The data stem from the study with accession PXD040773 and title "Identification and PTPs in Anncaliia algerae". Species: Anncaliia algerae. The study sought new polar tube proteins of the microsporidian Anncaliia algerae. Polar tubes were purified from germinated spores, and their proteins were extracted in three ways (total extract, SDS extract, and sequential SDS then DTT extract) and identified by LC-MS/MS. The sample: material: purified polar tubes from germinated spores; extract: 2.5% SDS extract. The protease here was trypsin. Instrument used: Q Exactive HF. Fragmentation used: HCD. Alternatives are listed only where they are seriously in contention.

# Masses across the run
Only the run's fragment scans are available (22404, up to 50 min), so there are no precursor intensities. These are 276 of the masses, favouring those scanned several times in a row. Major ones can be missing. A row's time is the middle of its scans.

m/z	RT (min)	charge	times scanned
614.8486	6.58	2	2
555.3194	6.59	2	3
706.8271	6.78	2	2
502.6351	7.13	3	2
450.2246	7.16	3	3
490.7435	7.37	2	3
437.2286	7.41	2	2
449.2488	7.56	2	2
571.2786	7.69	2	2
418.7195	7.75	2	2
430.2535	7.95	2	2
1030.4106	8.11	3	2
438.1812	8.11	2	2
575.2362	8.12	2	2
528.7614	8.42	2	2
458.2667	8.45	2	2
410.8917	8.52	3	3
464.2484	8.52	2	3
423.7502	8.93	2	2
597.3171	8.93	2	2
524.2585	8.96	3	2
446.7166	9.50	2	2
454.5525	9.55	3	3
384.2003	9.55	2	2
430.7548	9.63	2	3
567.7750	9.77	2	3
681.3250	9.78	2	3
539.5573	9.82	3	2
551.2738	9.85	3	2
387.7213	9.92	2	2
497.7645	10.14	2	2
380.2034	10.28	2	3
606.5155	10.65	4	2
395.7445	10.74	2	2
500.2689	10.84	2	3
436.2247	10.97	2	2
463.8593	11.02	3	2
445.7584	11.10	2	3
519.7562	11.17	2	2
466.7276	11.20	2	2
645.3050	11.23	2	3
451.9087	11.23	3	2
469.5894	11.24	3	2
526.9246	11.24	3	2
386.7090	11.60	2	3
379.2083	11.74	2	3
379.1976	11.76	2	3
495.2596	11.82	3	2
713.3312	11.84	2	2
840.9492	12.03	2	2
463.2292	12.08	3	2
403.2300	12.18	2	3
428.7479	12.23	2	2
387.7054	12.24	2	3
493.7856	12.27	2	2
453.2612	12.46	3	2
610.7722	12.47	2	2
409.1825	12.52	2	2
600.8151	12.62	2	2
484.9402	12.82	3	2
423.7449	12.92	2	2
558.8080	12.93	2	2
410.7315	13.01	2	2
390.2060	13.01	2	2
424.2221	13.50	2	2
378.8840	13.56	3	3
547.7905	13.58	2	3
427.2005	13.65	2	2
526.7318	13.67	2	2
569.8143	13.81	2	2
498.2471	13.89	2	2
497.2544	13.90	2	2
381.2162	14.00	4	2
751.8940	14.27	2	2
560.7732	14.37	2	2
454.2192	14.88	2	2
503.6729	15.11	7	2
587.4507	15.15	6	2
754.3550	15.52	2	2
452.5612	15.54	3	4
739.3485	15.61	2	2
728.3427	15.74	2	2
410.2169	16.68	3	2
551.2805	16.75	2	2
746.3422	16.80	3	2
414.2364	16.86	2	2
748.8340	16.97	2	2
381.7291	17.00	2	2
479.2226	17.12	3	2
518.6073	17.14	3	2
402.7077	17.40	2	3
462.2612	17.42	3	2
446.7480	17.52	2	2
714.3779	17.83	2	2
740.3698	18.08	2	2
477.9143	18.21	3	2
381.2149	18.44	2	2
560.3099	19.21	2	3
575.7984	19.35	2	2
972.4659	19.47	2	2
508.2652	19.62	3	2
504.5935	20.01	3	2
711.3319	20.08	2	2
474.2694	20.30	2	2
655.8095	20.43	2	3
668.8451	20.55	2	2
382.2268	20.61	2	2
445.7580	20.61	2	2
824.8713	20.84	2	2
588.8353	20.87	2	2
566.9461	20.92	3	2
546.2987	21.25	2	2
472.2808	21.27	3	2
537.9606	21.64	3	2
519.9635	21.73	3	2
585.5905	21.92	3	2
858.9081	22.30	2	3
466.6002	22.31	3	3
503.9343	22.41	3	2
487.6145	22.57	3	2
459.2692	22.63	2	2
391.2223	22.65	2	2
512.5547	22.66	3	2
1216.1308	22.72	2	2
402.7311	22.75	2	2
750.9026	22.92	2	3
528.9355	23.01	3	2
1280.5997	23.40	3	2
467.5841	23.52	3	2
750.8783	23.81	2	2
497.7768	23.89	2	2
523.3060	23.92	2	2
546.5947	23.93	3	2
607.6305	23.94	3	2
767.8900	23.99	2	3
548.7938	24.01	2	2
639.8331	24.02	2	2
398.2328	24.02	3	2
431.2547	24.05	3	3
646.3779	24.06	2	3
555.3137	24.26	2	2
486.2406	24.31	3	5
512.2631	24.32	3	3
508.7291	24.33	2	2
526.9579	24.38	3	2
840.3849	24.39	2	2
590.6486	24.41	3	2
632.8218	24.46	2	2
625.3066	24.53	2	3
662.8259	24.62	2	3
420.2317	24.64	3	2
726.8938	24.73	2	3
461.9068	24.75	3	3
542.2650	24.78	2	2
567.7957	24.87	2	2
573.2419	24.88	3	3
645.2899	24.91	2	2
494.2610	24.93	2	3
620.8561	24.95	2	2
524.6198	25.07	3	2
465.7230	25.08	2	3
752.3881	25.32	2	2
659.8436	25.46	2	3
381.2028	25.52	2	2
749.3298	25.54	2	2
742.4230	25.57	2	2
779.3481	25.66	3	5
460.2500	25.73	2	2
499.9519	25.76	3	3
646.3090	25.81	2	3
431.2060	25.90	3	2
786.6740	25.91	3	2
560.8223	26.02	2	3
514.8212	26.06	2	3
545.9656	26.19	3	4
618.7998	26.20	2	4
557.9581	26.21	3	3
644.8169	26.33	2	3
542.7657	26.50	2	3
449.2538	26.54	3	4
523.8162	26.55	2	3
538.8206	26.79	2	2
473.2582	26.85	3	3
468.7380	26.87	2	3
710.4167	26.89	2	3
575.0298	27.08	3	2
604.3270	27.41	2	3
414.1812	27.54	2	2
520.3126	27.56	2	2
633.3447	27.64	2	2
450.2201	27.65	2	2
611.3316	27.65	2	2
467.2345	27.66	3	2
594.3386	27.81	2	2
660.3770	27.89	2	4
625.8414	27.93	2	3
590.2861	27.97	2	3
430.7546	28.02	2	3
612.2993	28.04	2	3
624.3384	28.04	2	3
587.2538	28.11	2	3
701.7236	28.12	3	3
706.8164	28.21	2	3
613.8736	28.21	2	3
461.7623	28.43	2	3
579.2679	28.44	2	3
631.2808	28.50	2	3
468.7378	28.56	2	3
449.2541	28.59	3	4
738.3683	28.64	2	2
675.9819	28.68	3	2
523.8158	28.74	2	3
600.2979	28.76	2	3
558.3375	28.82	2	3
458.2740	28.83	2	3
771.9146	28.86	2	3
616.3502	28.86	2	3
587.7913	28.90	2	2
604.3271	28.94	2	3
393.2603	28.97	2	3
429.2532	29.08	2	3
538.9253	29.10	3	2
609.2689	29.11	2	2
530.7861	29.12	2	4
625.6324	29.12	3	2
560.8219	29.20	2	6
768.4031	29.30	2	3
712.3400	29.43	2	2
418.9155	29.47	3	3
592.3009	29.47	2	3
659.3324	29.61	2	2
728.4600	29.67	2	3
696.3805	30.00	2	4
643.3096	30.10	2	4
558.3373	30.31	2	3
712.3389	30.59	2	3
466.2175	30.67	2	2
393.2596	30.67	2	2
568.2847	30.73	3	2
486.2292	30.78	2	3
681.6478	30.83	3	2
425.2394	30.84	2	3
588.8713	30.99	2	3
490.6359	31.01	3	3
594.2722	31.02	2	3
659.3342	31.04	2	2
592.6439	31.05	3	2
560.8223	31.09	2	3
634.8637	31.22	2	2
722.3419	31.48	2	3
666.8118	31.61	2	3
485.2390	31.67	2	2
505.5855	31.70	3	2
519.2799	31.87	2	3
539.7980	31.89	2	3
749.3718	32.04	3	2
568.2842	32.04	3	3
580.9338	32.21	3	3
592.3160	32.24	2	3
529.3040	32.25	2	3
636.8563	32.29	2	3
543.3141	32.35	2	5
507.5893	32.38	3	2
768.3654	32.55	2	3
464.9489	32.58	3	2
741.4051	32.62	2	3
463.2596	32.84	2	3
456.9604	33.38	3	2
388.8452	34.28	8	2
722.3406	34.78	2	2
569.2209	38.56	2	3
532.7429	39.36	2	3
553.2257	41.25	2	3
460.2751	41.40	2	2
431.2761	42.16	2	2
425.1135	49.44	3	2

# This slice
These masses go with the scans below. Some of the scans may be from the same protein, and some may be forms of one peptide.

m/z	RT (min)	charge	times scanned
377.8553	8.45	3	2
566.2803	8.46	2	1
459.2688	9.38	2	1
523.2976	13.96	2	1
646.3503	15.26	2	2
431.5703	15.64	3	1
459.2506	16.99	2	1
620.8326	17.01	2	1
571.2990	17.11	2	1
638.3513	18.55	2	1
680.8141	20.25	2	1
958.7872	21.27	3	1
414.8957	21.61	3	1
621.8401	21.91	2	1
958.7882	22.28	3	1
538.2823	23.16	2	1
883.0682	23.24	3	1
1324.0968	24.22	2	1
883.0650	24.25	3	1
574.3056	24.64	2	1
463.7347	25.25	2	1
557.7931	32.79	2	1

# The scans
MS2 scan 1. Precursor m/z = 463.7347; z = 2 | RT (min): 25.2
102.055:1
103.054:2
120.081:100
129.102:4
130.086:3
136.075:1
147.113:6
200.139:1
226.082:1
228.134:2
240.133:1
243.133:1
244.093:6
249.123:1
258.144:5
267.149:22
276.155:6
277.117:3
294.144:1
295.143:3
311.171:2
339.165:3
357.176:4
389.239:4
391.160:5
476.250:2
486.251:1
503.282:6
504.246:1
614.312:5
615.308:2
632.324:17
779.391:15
Ions assigned:
* 147.113 = y1
* 276.155 = y2
* 389.239 = y3
* 503.282 = y4
* 632.324 = y5
* 779.391 = y6
* 295.143 = b2
* 129.102 = y1-18
* 130.086 = y1-17
* 258.144 = y2-18
* 486.251 = y4-17
* 614.312 = y5-18
* 267.149 = a2
* 200.139 = internal NL-28
* 226.082 = internal EN-18
* 228.134 = internal NL
* 243.133 = internal LE
* 244.093 = internal EN
* 249.123 = internal FE-28
* 277.117 = internal FE
* 339.165 = internal ENL-18
* 357.176 = internal ENL
* 391.160 = internal FEN
* 504.246 = internal FENL
* 102.055 = imm E
* 120.081 = imm F
Suggested sequence: FFENLEK, secure, 99%
Source protein: Uncharacterized protein (H312_00433, A0A059F5D5)

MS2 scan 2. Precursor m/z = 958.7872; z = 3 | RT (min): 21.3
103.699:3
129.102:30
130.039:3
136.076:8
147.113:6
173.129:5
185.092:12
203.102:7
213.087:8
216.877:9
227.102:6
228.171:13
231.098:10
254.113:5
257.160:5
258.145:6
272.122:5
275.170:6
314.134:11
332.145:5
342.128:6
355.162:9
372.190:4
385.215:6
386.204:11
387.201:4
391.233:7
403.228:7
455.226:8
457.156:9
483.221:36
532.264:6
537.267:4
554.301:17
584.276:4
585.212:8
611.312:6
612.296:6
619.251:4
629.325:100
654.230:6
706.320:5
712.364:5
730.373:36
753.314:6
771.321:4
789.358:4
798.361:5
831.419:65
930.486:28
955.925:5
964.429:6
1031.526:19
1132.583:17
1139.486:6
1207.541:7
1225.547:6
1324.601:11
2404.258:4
Ions assigned:
* 147.113 = y1
* 275.170 = y2
* 403.228 = y3
* 532.264 = y4
* 629.325 = y5
* 730.373 = y6
* 831.419 = y7
* 930.486 = y8
* 1031.526 = y9
* 1132.583 = y10
* 228.171 = b2
* 391.233 = b3
* 554.301 = b4
* 1225.547 = b11
* 1324.601 = b12
* 706.320 = b13^2
* 129.102 = y1-18
* 257.160 = y2-18
* 258.145 = y2-17
* 385.215 = y3-18
* 386.204 = y3-17
* 611.312 = y5-18
* 612.296 = y5-17
* 712.364 = y6-18
* 537.267 = b4-17
* 798.361 = b15-18^2
* 964.429 = b18-17^2
* 185.092 = internal PD-28
* 203.102 = internal TT
* 213.087 = internal PD
* 227.102 = internal PE
* 231.098 = internal TE
* 314.134 = internal TTE-18
* 332.145 = internal TTE
* 342.128 = internal PDE
* 355.162 = internal PEQ
* 455.226 = internal KYY
* 457.156 = internal PDED
* 483.221 = internal PEQQ
* 585.212 = internal PDEDGA
* 136.076 = imm Y
Suggested sequence: VKYYPDEDGASVSTTETTVTTPEQQK, secure, 99%
Source protein: Uncharacterized protein (H312_00433, A0A059F5D5)

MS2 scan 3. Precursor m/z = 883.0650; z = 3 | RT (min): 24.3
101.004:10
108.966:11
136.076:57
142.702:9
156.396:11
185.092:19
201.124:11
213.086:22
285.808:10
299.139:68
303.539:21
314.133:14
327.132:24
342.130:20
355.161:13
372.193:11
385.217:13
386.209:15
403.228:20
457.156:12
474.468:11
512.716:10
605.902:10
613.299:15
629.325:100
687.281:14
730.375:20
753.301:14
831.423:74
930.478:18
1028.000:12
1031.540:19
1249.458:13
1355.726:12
Relative to scan 2, this peptide measures about 227.17 Da lighter. Recurring here: scan 2's y3, y5, y6, y7, y8 and y9. Shifted by that mass: that scan's b4 to 327.132 (b2 here).
Ions assigned:
* 403.228 = y3
* 629.325 = y5
* 730.375 = y6
* 831.423 = y7
* 930.478 = y8
* 1031.540 = y9
* 327.132 = b2
* 385.217 = y3-18
* 386.209 = y3-17
* 299.139 = a2
* 185.092 = internal PD-28
* 201.124 = internal TV
* 213.086 = internal PD
* 342.130 = internal PDE
* 355.161 = internal PEQ
* 457.156 = internal PDED
* 136.076 = imm Y
Suggested sequence: YYPDEDGASVSTTETTVTTPEQQK, probable, 90%
Source protein: Uncharacterized protein (H312_00433, A0A059F5D5)

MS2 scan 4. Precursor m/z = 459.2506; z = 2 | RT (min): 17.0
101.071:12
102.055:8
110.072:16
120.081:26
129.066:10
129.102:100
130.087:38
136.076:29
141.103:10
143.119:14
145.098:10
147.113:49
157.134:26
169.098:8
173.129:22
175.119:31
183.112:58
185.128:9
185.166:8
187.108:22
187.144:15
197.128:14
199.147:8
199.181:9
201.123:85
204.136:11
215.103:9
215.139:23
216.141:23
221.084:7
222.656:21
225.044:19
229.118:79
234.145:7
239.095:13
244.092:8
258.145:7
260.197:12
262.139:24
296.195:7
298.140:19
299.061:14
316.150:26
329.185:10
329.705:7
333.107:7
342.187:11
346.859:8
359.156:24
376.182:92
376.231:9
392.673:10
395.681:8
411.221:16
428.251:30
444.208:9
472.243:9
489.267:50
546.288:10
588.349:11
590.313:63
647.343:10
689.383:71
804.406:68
Ions assigned:
* 147.113 = y1
* 262.139 = y2
* 376.182 = y3
* 489.267 = y4
* 590.313 = y5
* 689.383 = y6
* 804.406 = y7
* 229.118 = b2
* 129.102 = y1-18
* 130.087 = y1-17
* 359.156 = y3-17
* 472.243 = y4-17
* 411.221 = b4-18
* 201.123 = a2
* 187.108 = internal DV-28
* 187.144 = internal TI-28
* 197.128 = internal TI-18
* 215.103 = internal DV
* 215.139 = internal TI
* 298.140 = internal DVT-18
* 316.150 = internal DVT
* 428.251 = internal VTIN
* 444.208 = internal TIND
Suggested sequence: IDVTINDK, secure, 99%
Source protein: Uncharacterized protein (H312_00433, A0A059F5D5)

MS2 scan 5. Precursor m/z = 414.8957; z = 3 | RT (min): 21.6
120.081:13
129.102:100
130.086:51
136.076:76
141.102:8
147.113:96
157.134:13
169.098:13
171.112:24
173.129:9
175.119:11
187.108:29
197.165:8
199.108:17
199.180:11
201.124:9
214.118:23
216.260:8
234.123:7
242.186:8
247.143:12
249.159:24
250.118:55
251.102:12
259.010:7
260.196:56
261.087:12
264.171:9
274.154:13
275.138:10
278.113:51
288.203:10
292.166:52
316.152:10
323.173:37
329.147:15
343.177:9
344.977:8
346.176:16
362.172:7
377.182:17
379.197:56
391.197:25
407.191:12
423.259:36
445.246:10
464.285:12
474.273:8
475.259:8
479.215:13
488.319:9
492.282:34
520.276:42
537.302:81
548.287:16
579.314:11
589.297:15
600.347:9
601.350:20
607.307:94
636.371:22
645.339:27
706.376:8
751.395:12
Ions assigned:
* 147.113 = y1
* 260.196 = y2
* 423.259 = y3
* 537.302 = y4
* 636.371 = y5
* 751.395 = y6
* 292.166 = b2
* 379.197 = b3
* 492.282 = b4
* 607.307 = b5
* 706.376 = b6
* 129.102 = y1-18
* 130.086 = y1-17
* 242.186 = y2-18
* 520.276 = y4-17
* 274.154 = b2-18
* 275.138 = b2-17
* 362.172 = b3-17
* 474.273 = b4-18
* 475.259 = b4-17
* 589.297 = b5-18
* 264.171 = a2
* 464.285 = a4
* 579.314 = a5
* 173.129 = internal SL-28
* 201.124 = internal SL
* 214.118 = internal VN
* 250.118 = internal NY-28
* 251.102 = internal YS
* 278.113 = internal NY
* 316.152 = internal SLD
* 329.147 = internal DVN
* 377.182 = internal VNY
* 391.197 = internal NYI
* 479.215 = internal YSLD
* 136.076 = imm Y
Suggested sequence: KYSLDVNYIK, secure, 99%
Source protein: Uncharacterized protein (H312_00433, A0A059F5D5)

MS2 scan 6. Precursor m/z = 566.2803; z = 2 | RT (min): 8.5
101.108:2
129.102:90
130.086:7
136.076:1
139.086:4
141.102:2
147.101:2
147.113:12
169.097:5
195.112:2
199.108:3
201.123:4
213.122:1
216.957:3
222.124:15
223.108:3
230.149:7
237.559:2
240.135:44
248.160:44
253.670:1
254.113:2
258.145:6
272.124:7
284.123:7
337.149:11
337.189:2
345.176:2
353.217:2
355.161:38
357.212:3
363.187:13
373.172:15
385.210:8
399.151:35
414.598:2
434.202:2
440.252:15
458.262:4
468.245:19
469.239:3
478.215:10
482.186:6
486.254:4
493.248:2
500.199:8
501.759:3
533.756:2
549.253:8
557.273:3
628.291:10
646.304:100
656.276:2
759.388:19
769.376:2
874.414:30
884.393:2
Ions assigned:
* 147.113 = y1
* 248.160 = y2
* 363.187 = y3
* 478.215 = y4
* 549.253 = y5
* 646.304 = y6
* 759.388 = y7
* 874.414 = y8
* 501.759 = y9^2
* 258.145 = b2
* 373.172 = b3
* 486.254 = b4
* 769.376 = b7
* 884.393 = b8
* 129.102 = y1-18
* 130.086 = y1-17
* 628.291 = y6-18
* 493.248 = y9-17^2
* 240.135 = b2-18
* 355.161 = b3-18
* 468.245 = b4-18
* 230.149 = a2
* 345.176 = a3
* 458.262 = a4
* 557.273 = prec-18^2
* 141.102 = internal PA-28
* 169.097 = internal PA
* 284.123 = internal PAD
* 357.212 = internal KDL
* 399.151 = internal PADD
* 500.199 = internal PADDT
* 101.108 = imm K
Suggested sequence: EKDLPADDTK, secure, 99%
Source protein: Uncharacterized protein (H312_00433, A0A059F5D5)

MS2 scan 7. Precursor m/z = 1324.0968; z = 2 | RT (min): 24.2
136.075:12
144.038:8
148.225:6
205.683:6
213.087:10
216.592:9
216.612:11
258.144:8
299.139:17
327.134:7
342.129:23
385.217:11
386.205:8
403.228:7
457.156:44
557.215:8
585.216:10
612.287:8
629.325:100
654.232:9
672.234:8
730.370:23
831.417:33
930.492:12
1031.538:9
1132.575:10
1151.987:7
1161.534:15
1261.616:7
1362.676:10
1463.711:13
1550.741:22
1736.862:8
Same neutral mass as scan 3, in a different charge state and at about the same time. Shared peaks include that scan's b2, y3, y5, y6, y7, y8 and y9.
Ions assigned:
* 403.228 = y3
* 629.325 = y5
* 730.370 = y6
* 831.417 = y7
* 930.492 = y8
* 1031.538 = y9
* 1132.575 = y10
* 1261.616 = y11
* 1362.676 = y12
* 1463.711 = y13
* 1550.741 = y14
* 1736.862 = y16
* 327.134 = b2
* 258.144 = y2-17
* 385.217 = y3-18
* 386.205 = y3-17
* 612.287 = y5-17
* 299.139 = a2
* 213.087 = internal PD
* 342.129 = internal PDE
* 457.156 = internal PDED
* 585.216 = internal PDEDGA
* 136.075 = imm Y
Suggested sequence: YYPDEDGASVSTTETTVTTPEQQK, secure, 99%
Source protein: Uncharacterized protein (H312_00433, A0A059F5D5)

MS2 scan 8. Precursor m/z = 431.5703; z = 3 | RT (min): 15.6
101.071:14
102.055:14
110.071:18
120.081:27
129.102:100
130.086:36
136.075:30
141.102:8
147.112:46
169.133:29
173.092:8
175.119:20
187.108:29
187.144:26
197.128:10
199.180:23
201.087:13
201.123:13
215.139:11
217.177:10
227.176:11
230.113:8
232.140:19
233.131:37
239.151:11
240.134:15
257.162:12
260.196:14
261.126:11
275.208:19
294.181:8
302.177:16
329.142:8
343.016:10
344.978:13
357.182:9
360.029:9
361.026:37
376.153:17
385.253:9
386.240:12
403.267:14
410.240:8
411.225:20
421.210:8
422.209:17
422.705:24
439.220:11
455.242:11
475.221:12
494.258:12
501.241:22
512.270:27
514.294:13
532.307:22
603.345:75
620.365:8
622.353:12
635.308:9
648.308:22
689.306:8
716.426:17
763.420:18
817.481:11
Ions assigned:
* 147.112 = y1
* 275.208 = y2
* 403.267 = y3
* 532.307 = y4
* 603.345 = y5
* 302.177 = y5^2
* 716.426 = y6
* 817.481 = y7
* 261.126 = b2
* 376.153 = b3
* 475.221 = b4
* 129.102 = y1-18
* 130.086 = y1-17
* 385.253 = y3-18
* 386.240 = y3-17
* 514.294 = y4-18
* 197.128 = b2-64
* 411.225 = b4-64
* 512.270 = b5-64
* 233.131 = a2
* 329.142 = internal AEQ
* 101.071 = imm Q
* 102.055 = imm E
Suggested sequence: M[+15.9949]IDVTIAEQKK as its M+1 isotope, secure, 99%
Source protein: Uncharacterized protein (H312_00433, A0A059F5D5)

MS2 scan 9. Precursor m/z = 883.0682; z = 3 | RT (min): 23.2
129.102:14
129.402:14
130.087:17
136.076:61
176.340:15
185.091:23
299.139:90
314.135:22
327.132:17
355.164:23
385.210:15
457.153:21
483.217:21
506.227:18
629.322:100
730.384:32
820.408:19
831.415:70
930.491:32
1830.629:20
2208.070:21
The same neutral mass as scan 7, in a different charge state. The peaks in common include scan 7's b2, y5, y7 and y8.
Ions assigned:
* 629.322 = y5
* 831.415 = y7
* 930.491 = y8
* 327.132 = b2
* 129.102 = y1-18
* 130.087 = y1-17
* 299.139 = a2
* 457.153 = internal PDED
* 483.217 = internal PEQQ
* 136.076 = imm Y
Suggested sequence: YYPDEDGASVSTTETTVTTPEQQK, uncertain, 60% or other, uncertain, 40%
Source protein: Uncharacterized protein (H312_00433, A0A059F5D5), if the peptide is right

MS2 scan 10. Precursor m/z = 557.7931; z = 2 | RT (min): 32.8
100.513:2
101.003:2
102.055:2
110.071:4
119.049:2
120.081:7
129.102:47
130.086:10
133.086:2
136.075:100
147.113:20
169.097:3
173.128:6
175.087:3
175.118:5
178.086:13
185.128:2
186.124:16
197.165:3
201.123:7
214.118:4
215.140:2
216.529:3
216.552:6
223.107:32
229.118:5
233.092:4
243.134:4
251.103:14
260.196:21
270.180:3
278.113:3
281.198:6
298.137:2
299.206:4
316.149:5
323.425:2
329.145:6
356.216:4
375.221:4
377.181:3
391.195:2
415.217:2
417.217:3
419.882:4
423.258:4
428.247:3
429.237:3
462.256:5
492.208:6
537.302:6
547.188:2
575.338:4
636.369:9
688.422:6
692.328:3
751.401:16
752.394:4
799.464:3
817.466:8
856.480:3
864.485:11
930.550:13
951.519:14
Relative to scan 5, this peptide measures about 128.09 Da lighter. Shared peaks include that scan's y1, y2, y3, y4, y5 and y6. Moved by the same mass: scan 5's b3 to 251.103 (b2 here).
Ions assigned:
* 147.113 = y1
* 260.196 = y2
* 423.258 = y3
* 537.302 = y4
* 636.369 = y5
* 751.401 = y6
* 864.485 = y7
* 951.519 = y8
* 251.103 = b2
* 692.328 = b6
* 129.102 = y1-18
* 130.086 = y1-17
* 233.092 = b2-18
* 223.107 = a2
* 173.128 = internal SL-28
* 186.124 = internal VN-28
* 201.123 = internal SL
* 214.118 = internal VN
* 229.118 = internal LD
* 278.113 = internal NY
* 298.137 = internal SLD-18
* 316.149 = internal SLD
* 329.145 = internal DVN
* 377.181 = internal VNY
* 391.195 = internal NYI
* 415.217 = internal SLDV
* 492.208 = internal DVNY
* 136.075 = imm Y
Suggested sequence: YSLDVNYIK, secure, 99%
Source protein: Uncharacterized protein (H312_00433, A0A059F5D5)

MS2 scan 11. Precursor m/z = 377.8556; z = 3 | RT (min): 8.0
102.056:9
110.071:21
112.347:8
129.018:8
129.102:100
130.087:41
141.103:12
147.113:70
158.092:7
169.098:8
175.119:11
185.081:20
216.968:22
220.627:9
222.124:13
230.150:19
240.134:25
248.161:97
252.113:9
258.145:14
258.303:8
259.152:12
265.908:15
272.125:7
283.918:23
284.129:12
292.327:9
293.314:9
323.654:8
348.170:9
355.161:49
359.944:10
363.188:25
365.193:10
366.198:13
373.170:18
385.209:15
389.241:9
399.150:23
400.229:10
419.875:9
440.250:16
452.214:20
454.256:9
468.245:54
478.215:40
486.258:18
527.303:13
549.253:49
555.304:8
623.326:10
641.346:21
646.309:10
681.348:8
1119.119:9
Same neutral mass as scan 6, at another charge and at about the same time. Recurring here: scan 6's b3, b4, y1, y2, y3, y4, y5 and y6.
Ions assigned:
* 147.113 = y1
* 248.161 = y2
* 363.188 = y3
* 478.215 = y4
* 549.253 = y5
* 646.309 = y6
* 323.654 = y6^2
* 258.145 = b2
* 373.170 = b3
* 486.258 = b4
* 129.102 = y1-18
* 130.087 = y1-17
* 240.134 = b2-18
* 355.161 = b3-18
* 468.245 = b4-18
* 102.056 = a1
* 230.150 = a2
* 141.103 = internal PA-28
* 169.098 = internal PA
* 399.150 = internal PADD
Suggested sequence: EKDLPADDTK, secure, 99%
Source protein: Uncharacterized protein (H312_00433, A0A059F5D5)

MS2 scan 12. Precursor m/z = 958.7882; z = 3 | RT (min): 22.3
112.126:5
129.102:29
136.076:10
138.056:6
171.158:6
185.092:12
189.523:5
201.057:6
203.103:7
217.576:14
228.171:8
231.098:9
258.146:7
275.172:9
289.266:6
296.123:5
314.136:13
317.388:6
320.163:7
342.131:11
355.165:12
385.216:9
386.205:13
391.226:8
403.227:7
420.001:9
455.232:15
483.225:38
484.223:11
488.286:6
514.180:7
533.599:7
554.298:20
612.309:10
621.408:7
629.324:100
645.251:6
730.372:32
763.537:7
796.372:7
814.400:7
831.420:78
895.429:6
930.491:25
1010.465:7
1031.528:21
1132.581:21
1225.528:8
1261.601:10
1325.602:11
Same precursor as scan 2. Shared peaks include that scan's y2, y3, y5, y6, y7, y8, y9 and y10.
Ions assigned:
* 275.172 = y2
* 403.227 = y3
* 629.324 = y5
* 730.372 = y6
* 831.420 = y7
* 930.491 = y8
* 1031.528 = y9
* 1132.581 = y10
* 228.171 = b2
* 391.226 = b3
* 554.298 = b4
* 895.429 = b7
* 1010.465 = b8
* 1225.528 = b11
* 129.102 = y1-18
* 258.146 = y2-17
* 385.216 = y3-18
* 386.205 = y3-17
* 612.309 = y5-17
* 814.400 = y7-17
* 185.092 = internal TT-18
* 203.103 = internal TT
* 231.098 = internal TE
* 342.131 = internal PDE
* 514.180 = internal PDEDG
* 136.076 = imm Y
Suggested sequence: VKYYPDEDGASVSTTETTVTTPEQQK, secure, 99%
Source protein: Uncharacterized protein (H312_00433, A0A059F5D5)

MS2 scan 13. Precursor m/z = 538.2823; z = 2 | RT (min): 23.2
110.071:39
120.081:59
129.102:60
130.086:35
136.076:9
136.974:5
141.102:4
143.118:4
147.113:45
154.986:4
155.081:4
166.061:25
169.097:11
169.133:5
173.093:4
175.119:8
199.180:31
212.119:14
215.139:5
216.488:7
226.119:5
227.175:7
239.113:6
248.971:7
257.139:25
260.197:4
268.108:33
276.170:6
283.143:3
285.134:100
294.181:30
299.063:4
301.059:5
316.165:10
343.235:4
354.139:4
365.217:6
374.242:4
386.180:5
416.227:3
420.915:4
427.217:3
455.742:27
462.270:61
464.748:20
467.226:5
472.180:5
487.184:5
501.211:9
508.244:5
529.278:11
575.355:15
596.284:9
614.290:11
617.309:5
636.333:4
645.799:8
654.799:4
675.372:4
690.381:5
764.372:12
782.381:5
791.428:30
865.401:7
Ions assigned:
* 147.113 = y1
* 294.181 = y2
* 365.217 = y3
* 462.270 = y4
* 575.355 = y5
* 690.381 = y6
* 791.428 = y7
* 464.748 = y8^2
* 285.134 = b2
* 386.180 = b3
* 501.211 = b4
* 614.290 = b5
* 782.381 = b7
* 129.102 = y1-18
* 130.086 = y1-17
* 276.170 = y2-18
* 455.742 = y8-18^2
* 596.284 = b5-18
* 764.372 = b7-18
* 257.139 = a2
* 529.278 = prec-18^2
* 141.102 = internal PA-28
* 169.097 = internal PA
* 239.113 = internal HT
* 316.165 = internal PAF
* 354.139 = internal HTD
* 427.217 = internal TDIP
* 467.226 = internal HTDI
* 110.071 = imm H
* 120.081 = imm F
Suggested sequence: FHTDIPAFK, secure, 99%
Source protein: Uncharacterized protein (H312_00433, A0A059F5D5)

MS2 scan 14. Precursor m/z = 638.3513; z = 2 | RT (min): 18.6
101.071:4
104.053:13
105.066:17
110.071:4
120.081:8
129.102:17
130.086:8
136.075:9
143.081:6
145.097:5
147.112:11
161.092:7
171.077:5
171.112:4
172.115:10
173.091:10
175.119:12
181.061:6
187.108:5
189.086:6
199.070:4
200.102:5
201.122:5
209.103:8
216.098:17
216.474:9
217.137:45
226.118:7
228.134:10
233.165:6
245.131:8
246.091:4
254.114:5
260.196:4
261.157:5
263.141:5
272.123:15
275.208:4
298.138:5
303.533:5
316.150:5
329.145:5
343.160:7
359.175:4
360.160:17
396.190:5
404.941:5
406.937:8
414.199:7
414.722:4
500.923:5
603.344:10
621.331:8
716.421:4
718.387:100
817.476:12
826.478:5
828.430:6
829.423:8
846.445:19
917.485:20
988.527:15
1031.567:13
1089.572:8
Ions assigned:
* 147.112 = y1
* 275.208 = y2
* 603.344 = y5
* 716.421 = y6
* 817.476 = y7
* 1031.567 = y9
* 245.131 = b2
* 360.160 = b3
* 129.102 = y1-18
* 130.086 = y1-17
* 217.137 = a2
* 298.138 = internal DVT-18
* 316.150 = internal DVT
* 329.145 = internal AEQ
* 101.071 = imm Q
* 104.053 = imm M
Suggested sequence: MIDVTIAEQKK, secure, 99%
Source protein: Uncharacterized protein (H312_00433, A0A059F5D5)

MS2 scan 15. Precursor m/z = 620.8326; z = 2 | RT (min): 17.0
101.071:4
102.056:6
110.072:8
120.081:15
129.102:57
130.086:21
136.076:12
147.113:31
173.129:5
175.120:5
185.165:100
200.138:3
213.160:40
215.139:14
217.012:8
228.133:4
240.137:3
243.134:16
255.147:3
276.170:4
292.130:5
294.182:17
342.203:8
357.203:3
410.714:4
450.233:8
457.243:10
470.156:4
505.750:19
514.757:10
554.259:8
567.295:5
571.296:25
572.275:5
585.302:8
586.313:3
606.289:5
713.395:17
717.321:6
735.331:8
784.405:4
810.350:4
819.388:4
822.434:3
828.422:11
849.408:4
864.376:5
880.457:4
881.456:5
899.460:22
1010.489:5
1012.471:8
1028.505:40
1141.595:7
Ions assigned:
* 147.113 = y1
* 294.182 = y2
* 457.243 = y3
* 585.302 = y4
* 713.395 = y5
* 357.203 = y5^2
* 828.422 = y6
* 899.460 = y7
* 450.233 = y7^2
* 1028.505 = y8
* 514.757 = y8^2
* 1141.595 = y9
* 571.296 = y9^2
* 213.160 = b2
* 342.203 = b3
* 129.102 = y1-18
* 130.086 = y1-17
* 276.170 = y2-18
* 567.295 = y4-18
* 881.456 = y7-18
* 1010.489 = y8-18
* 505.750 = y8-18^2
* 185.165 = a2
* 215.139 = internal LE-28
* 243.134 = internal LE
* 292.130 = internal QY
* 101.071 = imm Q
* 102.056 = imm E
* 120.081 = imm F
* 136.076 = imm Y
Suggested sequence: VLEADKQYFK, secure, 99%
Source protein: Uncharacterized protein (H312_00433, A0A059F5D5)

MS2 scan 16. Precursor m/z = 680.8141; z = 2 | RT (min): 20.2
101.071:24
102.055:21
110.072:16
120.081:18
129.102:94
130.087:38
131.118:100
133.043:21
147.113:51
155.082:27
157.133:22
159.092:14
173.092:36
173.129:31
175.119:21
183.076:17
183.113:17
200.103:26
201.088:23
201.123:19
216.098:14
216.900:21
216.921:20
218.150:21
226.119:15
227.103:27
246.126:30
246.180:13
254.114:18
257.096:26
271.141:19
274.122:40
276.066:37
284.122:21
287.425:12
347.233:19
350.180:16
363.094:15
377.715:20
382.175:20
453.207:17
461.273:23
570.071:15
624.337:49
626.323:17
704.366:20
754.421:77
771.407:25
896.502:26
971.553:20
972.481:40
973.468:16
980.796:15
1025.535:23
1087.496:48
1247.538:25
Ions assigned:
* 147.113 = y1
* 246.180 = y2
* 347.233 = y3
* 461.273 = y4
* 624.337 = y5
* 771.407 = y6
* 972.481 = y8
* 1087.496 = y9
* 1247.538 = y10
* 274.122 = b2
* 129.102 = y1-18
* 130.087 = y1-17
* 246.126 = a2
* 120.081 = imm F
* 133.043 = imm C(cam)
Suggested sequence: LC[+57.0215]DSNFYNTVK, secure, 99%
Source protein: Alpha,alpha-trehalose-phosphate synthase (UDP-forming) (H312_00595, A0A059F4C5)

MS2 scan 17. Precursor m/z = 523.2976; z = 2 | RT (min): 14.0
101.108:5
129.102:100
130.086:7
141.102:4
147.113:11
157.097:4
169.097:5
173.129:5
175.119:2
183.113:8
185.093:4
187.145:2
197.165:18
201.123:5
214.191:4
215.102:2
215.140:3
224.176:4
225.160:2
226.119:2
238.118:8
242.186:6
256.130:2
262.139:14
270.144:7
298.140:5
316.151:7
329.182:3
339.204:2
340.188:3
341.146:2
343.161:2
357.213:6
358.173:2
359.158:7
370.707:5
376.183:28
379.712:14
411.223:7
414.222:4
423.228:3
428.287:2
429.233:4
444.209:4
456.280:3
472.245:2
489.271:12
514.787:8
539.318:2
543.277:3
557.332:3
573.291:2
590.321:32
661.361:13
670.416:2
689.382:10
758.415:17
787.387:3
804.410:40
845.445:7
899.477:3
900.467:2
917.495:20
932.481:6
Compared with scan 4, the neutral mass is about 128.09 Da heavier. The peaks in common include scan 4's y1, y2, y3, y4, y5, y6 and y7. Moved by the same mass: that scan's b2 to 357.213 (b3 here).
Ions assigned:
* 147.113 = y1
* 262.139 = y2
* 376.183 = y3
* 489.271 = y4
* 590.321 = y5
* 689.382 = y6
* 804.410 = y7
* 917.495 = y8
* 242.186 = b2
* 357.213 = b3
* 456.280 = b4
* 557.332 = b5
* 670.416 = b6
* 899.477 = b8
* 129.102 = y1-18
* 130.086 = y1-17
* 358.173 = y3-18
* 359.158 = y3-17
* 472.245 = y4-17
* 573.291 = y5-17
* 787.387 = y7-17
* 900.467 = y8-17
* 224.176 = b2-18
* 225.160 = b2-17
* 339.204 = b3-18
* 340.188 = b3-17
* 539.318 = b5-18
* 101.108 = a1
* 214.191 = a2
* 428.287 = a4
* 514.787 = prec-17^2
* 173.129 = internal VT-28
* 183.113 = internal VT-18
* 187.145 = internal TI-28
* 201.123 = internal VT
* 215.102 = internal DV
* 215.140 = internal TI
* 298.140 = internal DVT-18
* 316.151 = internal DVT
* 329.182 = internal TIN
* 343.161 = internal IND
* 429.233 = internal IDVT
* 444.209 = internal TIND
Suggested sequence: KIDVTINDK, secure, 99%
Source protein: Uncharacterized protein (H312_00433, A0A059F5D5)

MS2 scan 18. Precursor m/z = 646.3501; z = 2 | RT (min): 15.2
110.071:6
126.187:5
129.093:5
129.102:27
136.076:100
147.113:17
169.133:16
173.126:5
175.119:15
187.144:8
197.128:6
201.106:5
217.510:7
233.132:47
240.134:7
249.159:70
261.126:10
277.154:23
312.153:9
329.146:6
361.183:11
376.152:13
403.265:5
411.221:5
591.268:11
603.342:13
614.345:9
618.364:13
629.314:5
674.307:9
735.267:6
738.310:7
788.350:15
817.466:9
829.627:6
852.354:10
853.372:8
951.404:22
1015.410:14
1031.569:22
Relative to scan 14, the neutral mass is about 16.00 Da heavier. Shared peaks include scan 14's y1, y5, y7 and y9. Moved by the same mass: scan 14's b2 to 261.126, b3 to 376.152.
Ions assigned:
* 147.113 = y1
* 403.265 = y3
* 603.342 = y5
* 817.466 = y7
* 1031.569 = y9
* 261.126 = b2
* 376.152 = b3
* 129.102 = y1-18
* 197.128 = b2-64
* 312.153 = b3-64
* 411.221 = b4-64
* 233.132 = a2
* 614.345 = prec-64^2
* 329.146 = internal AEQ
Suggested sequence: M[+15.9949]IDVTIAEQKK, secure, 99%
Source protein: Uncharacterized protein (H312_00433, A0A059F5D5)

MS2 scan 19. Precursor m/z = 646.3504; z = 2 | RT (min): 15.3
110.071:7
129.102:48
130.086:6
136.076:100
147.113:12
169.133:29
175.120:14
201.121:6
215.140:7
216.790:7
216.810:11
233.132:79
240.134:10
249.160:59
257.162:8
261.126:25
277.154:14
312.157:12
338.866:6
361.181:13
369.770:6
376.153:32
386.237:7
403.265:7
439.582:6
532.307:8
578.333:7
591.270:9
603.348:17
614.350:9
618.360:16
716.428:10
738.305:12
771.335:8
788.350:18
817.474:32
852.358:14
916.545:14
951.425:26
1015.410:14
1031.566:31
The same precursor as scan 18 and at about the same time. Recurring here: that scan's b2, b3, y1, y3, y5, y7 and y9.
Ions assigned:
* 147.113 = y1
* 403.265 = y3
* 532.307 = y4
* 603.348 = y5
* 716.428 = y6
* 817.474 = y7
* 916.545 = y8
* 1031.566 = y9
* 261.126 = b2
* 376.153 = b3
* 129.102 = y1-18
* 130.086 = y1-17
* 386.237 = y3-17
* 312.157 = b3-64
* 233.132 = a2
* 614.350 = prec-64^2
Suggested sequence: M[+15.9949]IDVTIAEQKK, secure, 99%
Source protein: Uncharacterized protein (H312_00433, A0A059F5D5)

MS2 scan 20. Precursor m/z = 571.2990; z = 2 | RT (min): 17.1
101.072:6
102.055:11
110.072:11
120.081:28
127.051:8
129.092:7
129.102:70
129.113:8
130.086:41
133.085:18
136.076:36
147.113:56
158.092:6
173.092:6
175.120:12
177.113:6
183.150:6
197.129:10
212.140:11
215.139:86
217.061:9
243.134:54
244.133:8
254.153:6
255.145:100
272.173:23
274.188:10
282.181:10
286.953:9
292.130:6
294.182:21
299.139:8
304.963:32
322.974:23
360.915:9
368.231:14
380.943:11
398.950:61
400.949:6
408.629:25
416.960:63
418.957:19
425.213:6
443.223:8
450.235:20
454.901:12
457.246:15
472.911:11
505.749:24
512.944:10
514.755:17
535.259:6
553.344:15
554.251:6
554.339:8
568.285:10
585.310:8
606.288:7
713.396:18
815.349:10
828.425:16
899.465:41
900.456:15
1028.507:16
Relative to scan 15, the neutral mass is about 99.07 Da lighter. The peaks in common include that scan's y3, y4, y5, y6, y7, y7^2, y8 and y8^2. Shifted by that mass: that scan's b3 to 243.134 (b2 here).
Ions assigned:
* 147.113 = y1
* 294.182 = y2
* 457.246 = y3
* 585.310 = y4
* 713.396 = y5
* 828.425 = y6
* 899.465 = y7
* 450.235 = y7^2
* 1028.507 = y8
* 514.755 = y8^2
* 243.134 = b2
* 129.102 = y1-18
* 130.086 = y1-17
* 505.749 = y8-18^2
* 215.139 = a2
* 443.223 = internal ADKQ
* 101.072 = imm Q
* 102.055 = imm E
* 120.081 = imm F
* 136.076 = imm Y
Suggested sequence: LEADKQYFK, secure, 99%
Source protein: Uncharacterized protein (H312_00433, A0A059F5D5)

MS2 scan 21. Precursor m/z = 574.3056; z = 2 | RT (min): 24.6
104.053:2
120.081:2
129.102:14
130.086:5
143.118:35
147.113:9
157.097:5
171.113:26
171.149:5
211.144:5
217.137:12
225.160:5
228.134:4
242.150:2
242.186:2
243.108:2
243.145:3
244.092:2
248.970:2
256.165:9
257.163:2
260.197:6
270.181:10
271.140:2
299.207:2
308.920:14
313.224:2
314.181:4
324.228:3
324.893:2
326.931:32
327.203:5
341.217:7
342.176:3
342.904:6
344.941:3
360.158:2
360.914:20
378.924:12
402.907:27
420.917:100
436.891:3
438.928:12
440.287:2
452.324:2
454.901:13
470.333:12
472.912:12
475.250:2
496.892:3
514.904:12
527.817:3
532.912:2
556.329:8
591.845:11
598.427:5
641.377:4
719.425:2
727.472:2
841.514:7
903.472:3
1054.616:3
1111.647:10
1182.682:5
Relative to scan 14, this peptide measures about 128.09 Da lighter. Shared peaks include scan 14's b3 and y1. Shifted by that mass: that scan's y5 to 475.250 (y4 here), y9 to 903.472 (y8 here).
Ions assigned:
* 147.113 = y1
* 475.250 = y4
* 903.472 = y8
* 360.158 = b3
* 129.102 = y1-18
* 130.086 = y1-17
* 257.163 = y2-18
* 217.137 = a2
* 104.053 = imm M
Suggested sequence: MIDVTIAEQK, probable, 90%
Source protein: Uncharacterized protein (H312_00433, A0A059F5D5)

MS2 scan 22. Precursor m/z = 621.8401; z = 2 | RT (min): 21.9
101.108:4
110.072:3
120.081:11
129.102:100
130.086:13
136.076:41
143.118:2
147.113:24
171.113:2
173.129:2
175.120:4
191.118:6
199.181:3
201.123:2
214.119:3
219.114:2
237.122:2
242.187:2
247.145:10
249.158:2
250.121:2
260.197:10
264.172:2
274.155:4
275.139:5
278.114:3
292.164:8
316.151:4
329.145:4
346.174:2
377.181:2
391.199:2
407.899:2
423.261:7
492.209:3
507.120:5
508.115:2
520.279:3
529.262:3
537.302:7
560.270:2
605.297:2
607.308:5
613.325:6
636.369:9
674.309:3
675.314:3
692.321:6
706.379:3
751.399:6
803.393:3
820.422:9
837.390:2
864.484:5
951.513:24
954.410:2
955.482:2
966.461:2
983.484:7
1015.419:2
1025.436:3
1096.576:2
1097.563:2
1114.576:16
The same neutral mass as scan 5, in a different charge state and at about the same time. The peaks in common include that scan's b5, b6, y1, y2, y3, y4, y5 and y6.
Ions assigned:
* 147.113 = y1
* 260.197 = y2
* 423.261 = y3
* 537.302 = y4
* 636.369 = y5
* 751.399 = y6
* 864.484 = y7
* 951.513 = y8
* 1114.576 = y9
* 292.164 = b2
* 607.308 = b5
* 706.379 = b6
* 820.422 = b7
* 983.484 = b8
* 1096.576 = b9
* 129.102 = y1-18
* 130.086 = y1-17
* 242.187 = y2-18
* 520.279 = y4-17
* 1097.563 = y9-17
* 274.155 = b2-18
* 275.139 = b2-17
* 803.393 = b7-17
* 966.461 = b8-17
* 101.108 = a1
* 264.172 = a2
* 613.325 = prec-17^2
* 173.129 = internal SL-28
* 201.123 = internal SL
* 214.119 = internal VN
* 250.121 = internal NY-28
* 278.114 = internal NY
* 316.151 = internal SLD
* 329.145 = internal DVN
* 377.181 = internal VNY
* 391.199 = internal NYI
* 492.209 = internal DVNY
* 136.076 = imm Y
Suggested sequence: KYSLDVNYIK, secure, 99%
Source protein: Uncharacterized protein (H312_00433, A0A059F5D5)

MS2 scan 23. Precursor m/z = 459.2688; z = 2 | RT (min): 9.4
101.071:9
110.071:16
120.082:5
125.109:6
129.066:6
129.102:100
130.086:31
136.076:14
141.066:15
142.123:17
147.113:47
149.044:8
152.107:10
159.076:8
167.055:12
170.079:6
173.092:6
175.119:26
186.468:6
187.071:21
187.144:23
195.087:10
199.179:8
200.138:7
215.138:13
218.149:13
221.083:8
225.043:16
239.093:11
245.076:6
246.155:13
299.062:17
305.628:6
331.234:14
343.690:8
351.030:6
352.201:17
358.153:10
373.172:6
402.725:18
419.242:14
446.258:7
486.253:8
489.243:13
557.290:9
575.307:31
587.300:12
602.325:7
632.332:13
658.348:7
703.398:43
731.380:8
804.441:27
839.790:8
Ions assigned:
* 147.113 = y1
* 218.149 = y2
* 331.234 = y3
* 446.258 = y4
* 575.307 = y5
* 703.398 = y6
* 352.201 = y6^2
* 804.441 = y7
* 402.725 = y7^2
* 215.138 = b2
* 587.300 = b5
* 129.102 = y1-18
* 130.086 = y1-17
* 200.138 = y2-18
* 557.290 = y5-18
* 343.690 = y6-17^2
* 187.144 = a2
* 373.172 = internal KED
* 486.253 = internal KEDL
Suggested sequence: LTKEDLAK, secure, 99%
Source protein: Uncharacterized protein (H312_00433, A0A059F5D5)

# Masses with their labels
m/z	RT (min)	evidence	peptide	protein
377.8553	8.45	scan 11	EKDLPADDTK	Uncharacterized protein (A0A059F5D5)
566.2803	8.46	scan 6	EKDLPADDTK	Uncharacterized protein (A0A059F5D5)
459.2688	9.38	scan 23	LTKEDLAK	Uncharacterized protein (A0A059F5D5)
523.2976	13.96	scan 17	KIDVTINDK	Uncharacterized protein (A0A059F5D5)
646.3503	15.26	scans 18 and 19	M[+15.9949]IDVTIAEQKK	Uncharacterized protein (A0A059F5D5)
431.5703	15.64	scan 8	M[+15.9949]IDVTIAEQKK as its M+1 isotope	Uncharacterized protein (A0A059F5D5)
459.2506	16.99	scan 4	IDVTINDK	Uncharacterized protein (A0A059F5D5)
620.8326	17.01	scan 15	VLEADKQYFK	Uncharacterized protein (A0A059F5D5)
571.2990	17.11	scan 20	LEADKQYFK	Uncharacterized protein (A0A059F5D5)
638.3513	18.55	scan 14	MIDVTIAEQKK	Uncharacterized protein (A0A059F5D5)
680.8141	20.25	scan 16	LC[+57.0215]DSNFYNTVK	Alpha,alpha-trehalose-phosphate synthase (UDP-forming) (A0A059F4C5)
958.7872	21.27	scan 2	VKYYPDEDGASVSTTETTVTTPEQQK	Uncharacterized protein (A0A059F5D5)
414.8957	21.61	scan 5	KYSLDVNYIK	Uncharacterized protein (A0A059F5D5)
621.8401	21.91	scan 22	KYSLDVNYIK	Uncharacterized protein (A0A059F5D5)
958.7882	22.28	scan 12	VKYYPDEDGASVSTTETTVTTPEQQK	Uncharacterized protein (A0A059F5D5)
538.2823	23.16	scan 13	FHTDIPAFK	Uncharacterized protein (A0A059F5D5)
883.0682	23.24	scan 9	YYPDEDGASVSTTETTVTTPEQQK (uncertain)	Uncharacterized protein (A0A059F5D5), if the peptide is right
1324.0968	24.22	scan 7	YYPDEDGASVSTTETTVTTPEQQK	Uncharacterized protein (A0A059F5D5)
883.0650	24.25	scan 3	YYPDEDGASVSTTETTVTTPEQQK	Uncharacterized protein (A0A059F5D5)
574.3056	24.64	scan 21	MIDVTIAEQK	Uncharacterized protein (A0A059F5D5)
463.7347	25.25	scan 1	FFENLEK	Uncharacterized protein (A0A059F5D5)
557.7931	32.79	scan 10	YSLDVNYIK	Uncharacterized protein (A0A059F5D5)

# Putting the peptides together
- Scans 1, 2, 3, 4, 5, 6, 7, 8, 10, 11, 12, 13, 14, 15, 17, 18, 19, 20, 21, 22 and 23: 14 peptides of Uncharacterized protein (H312_00433, A0A059F5D5). These scans cover residues 30-55, 133-142, 155-170, 256-275, 300-309, 317-324 and 364-373 of its 405 residues. Scan 9 may belong here too.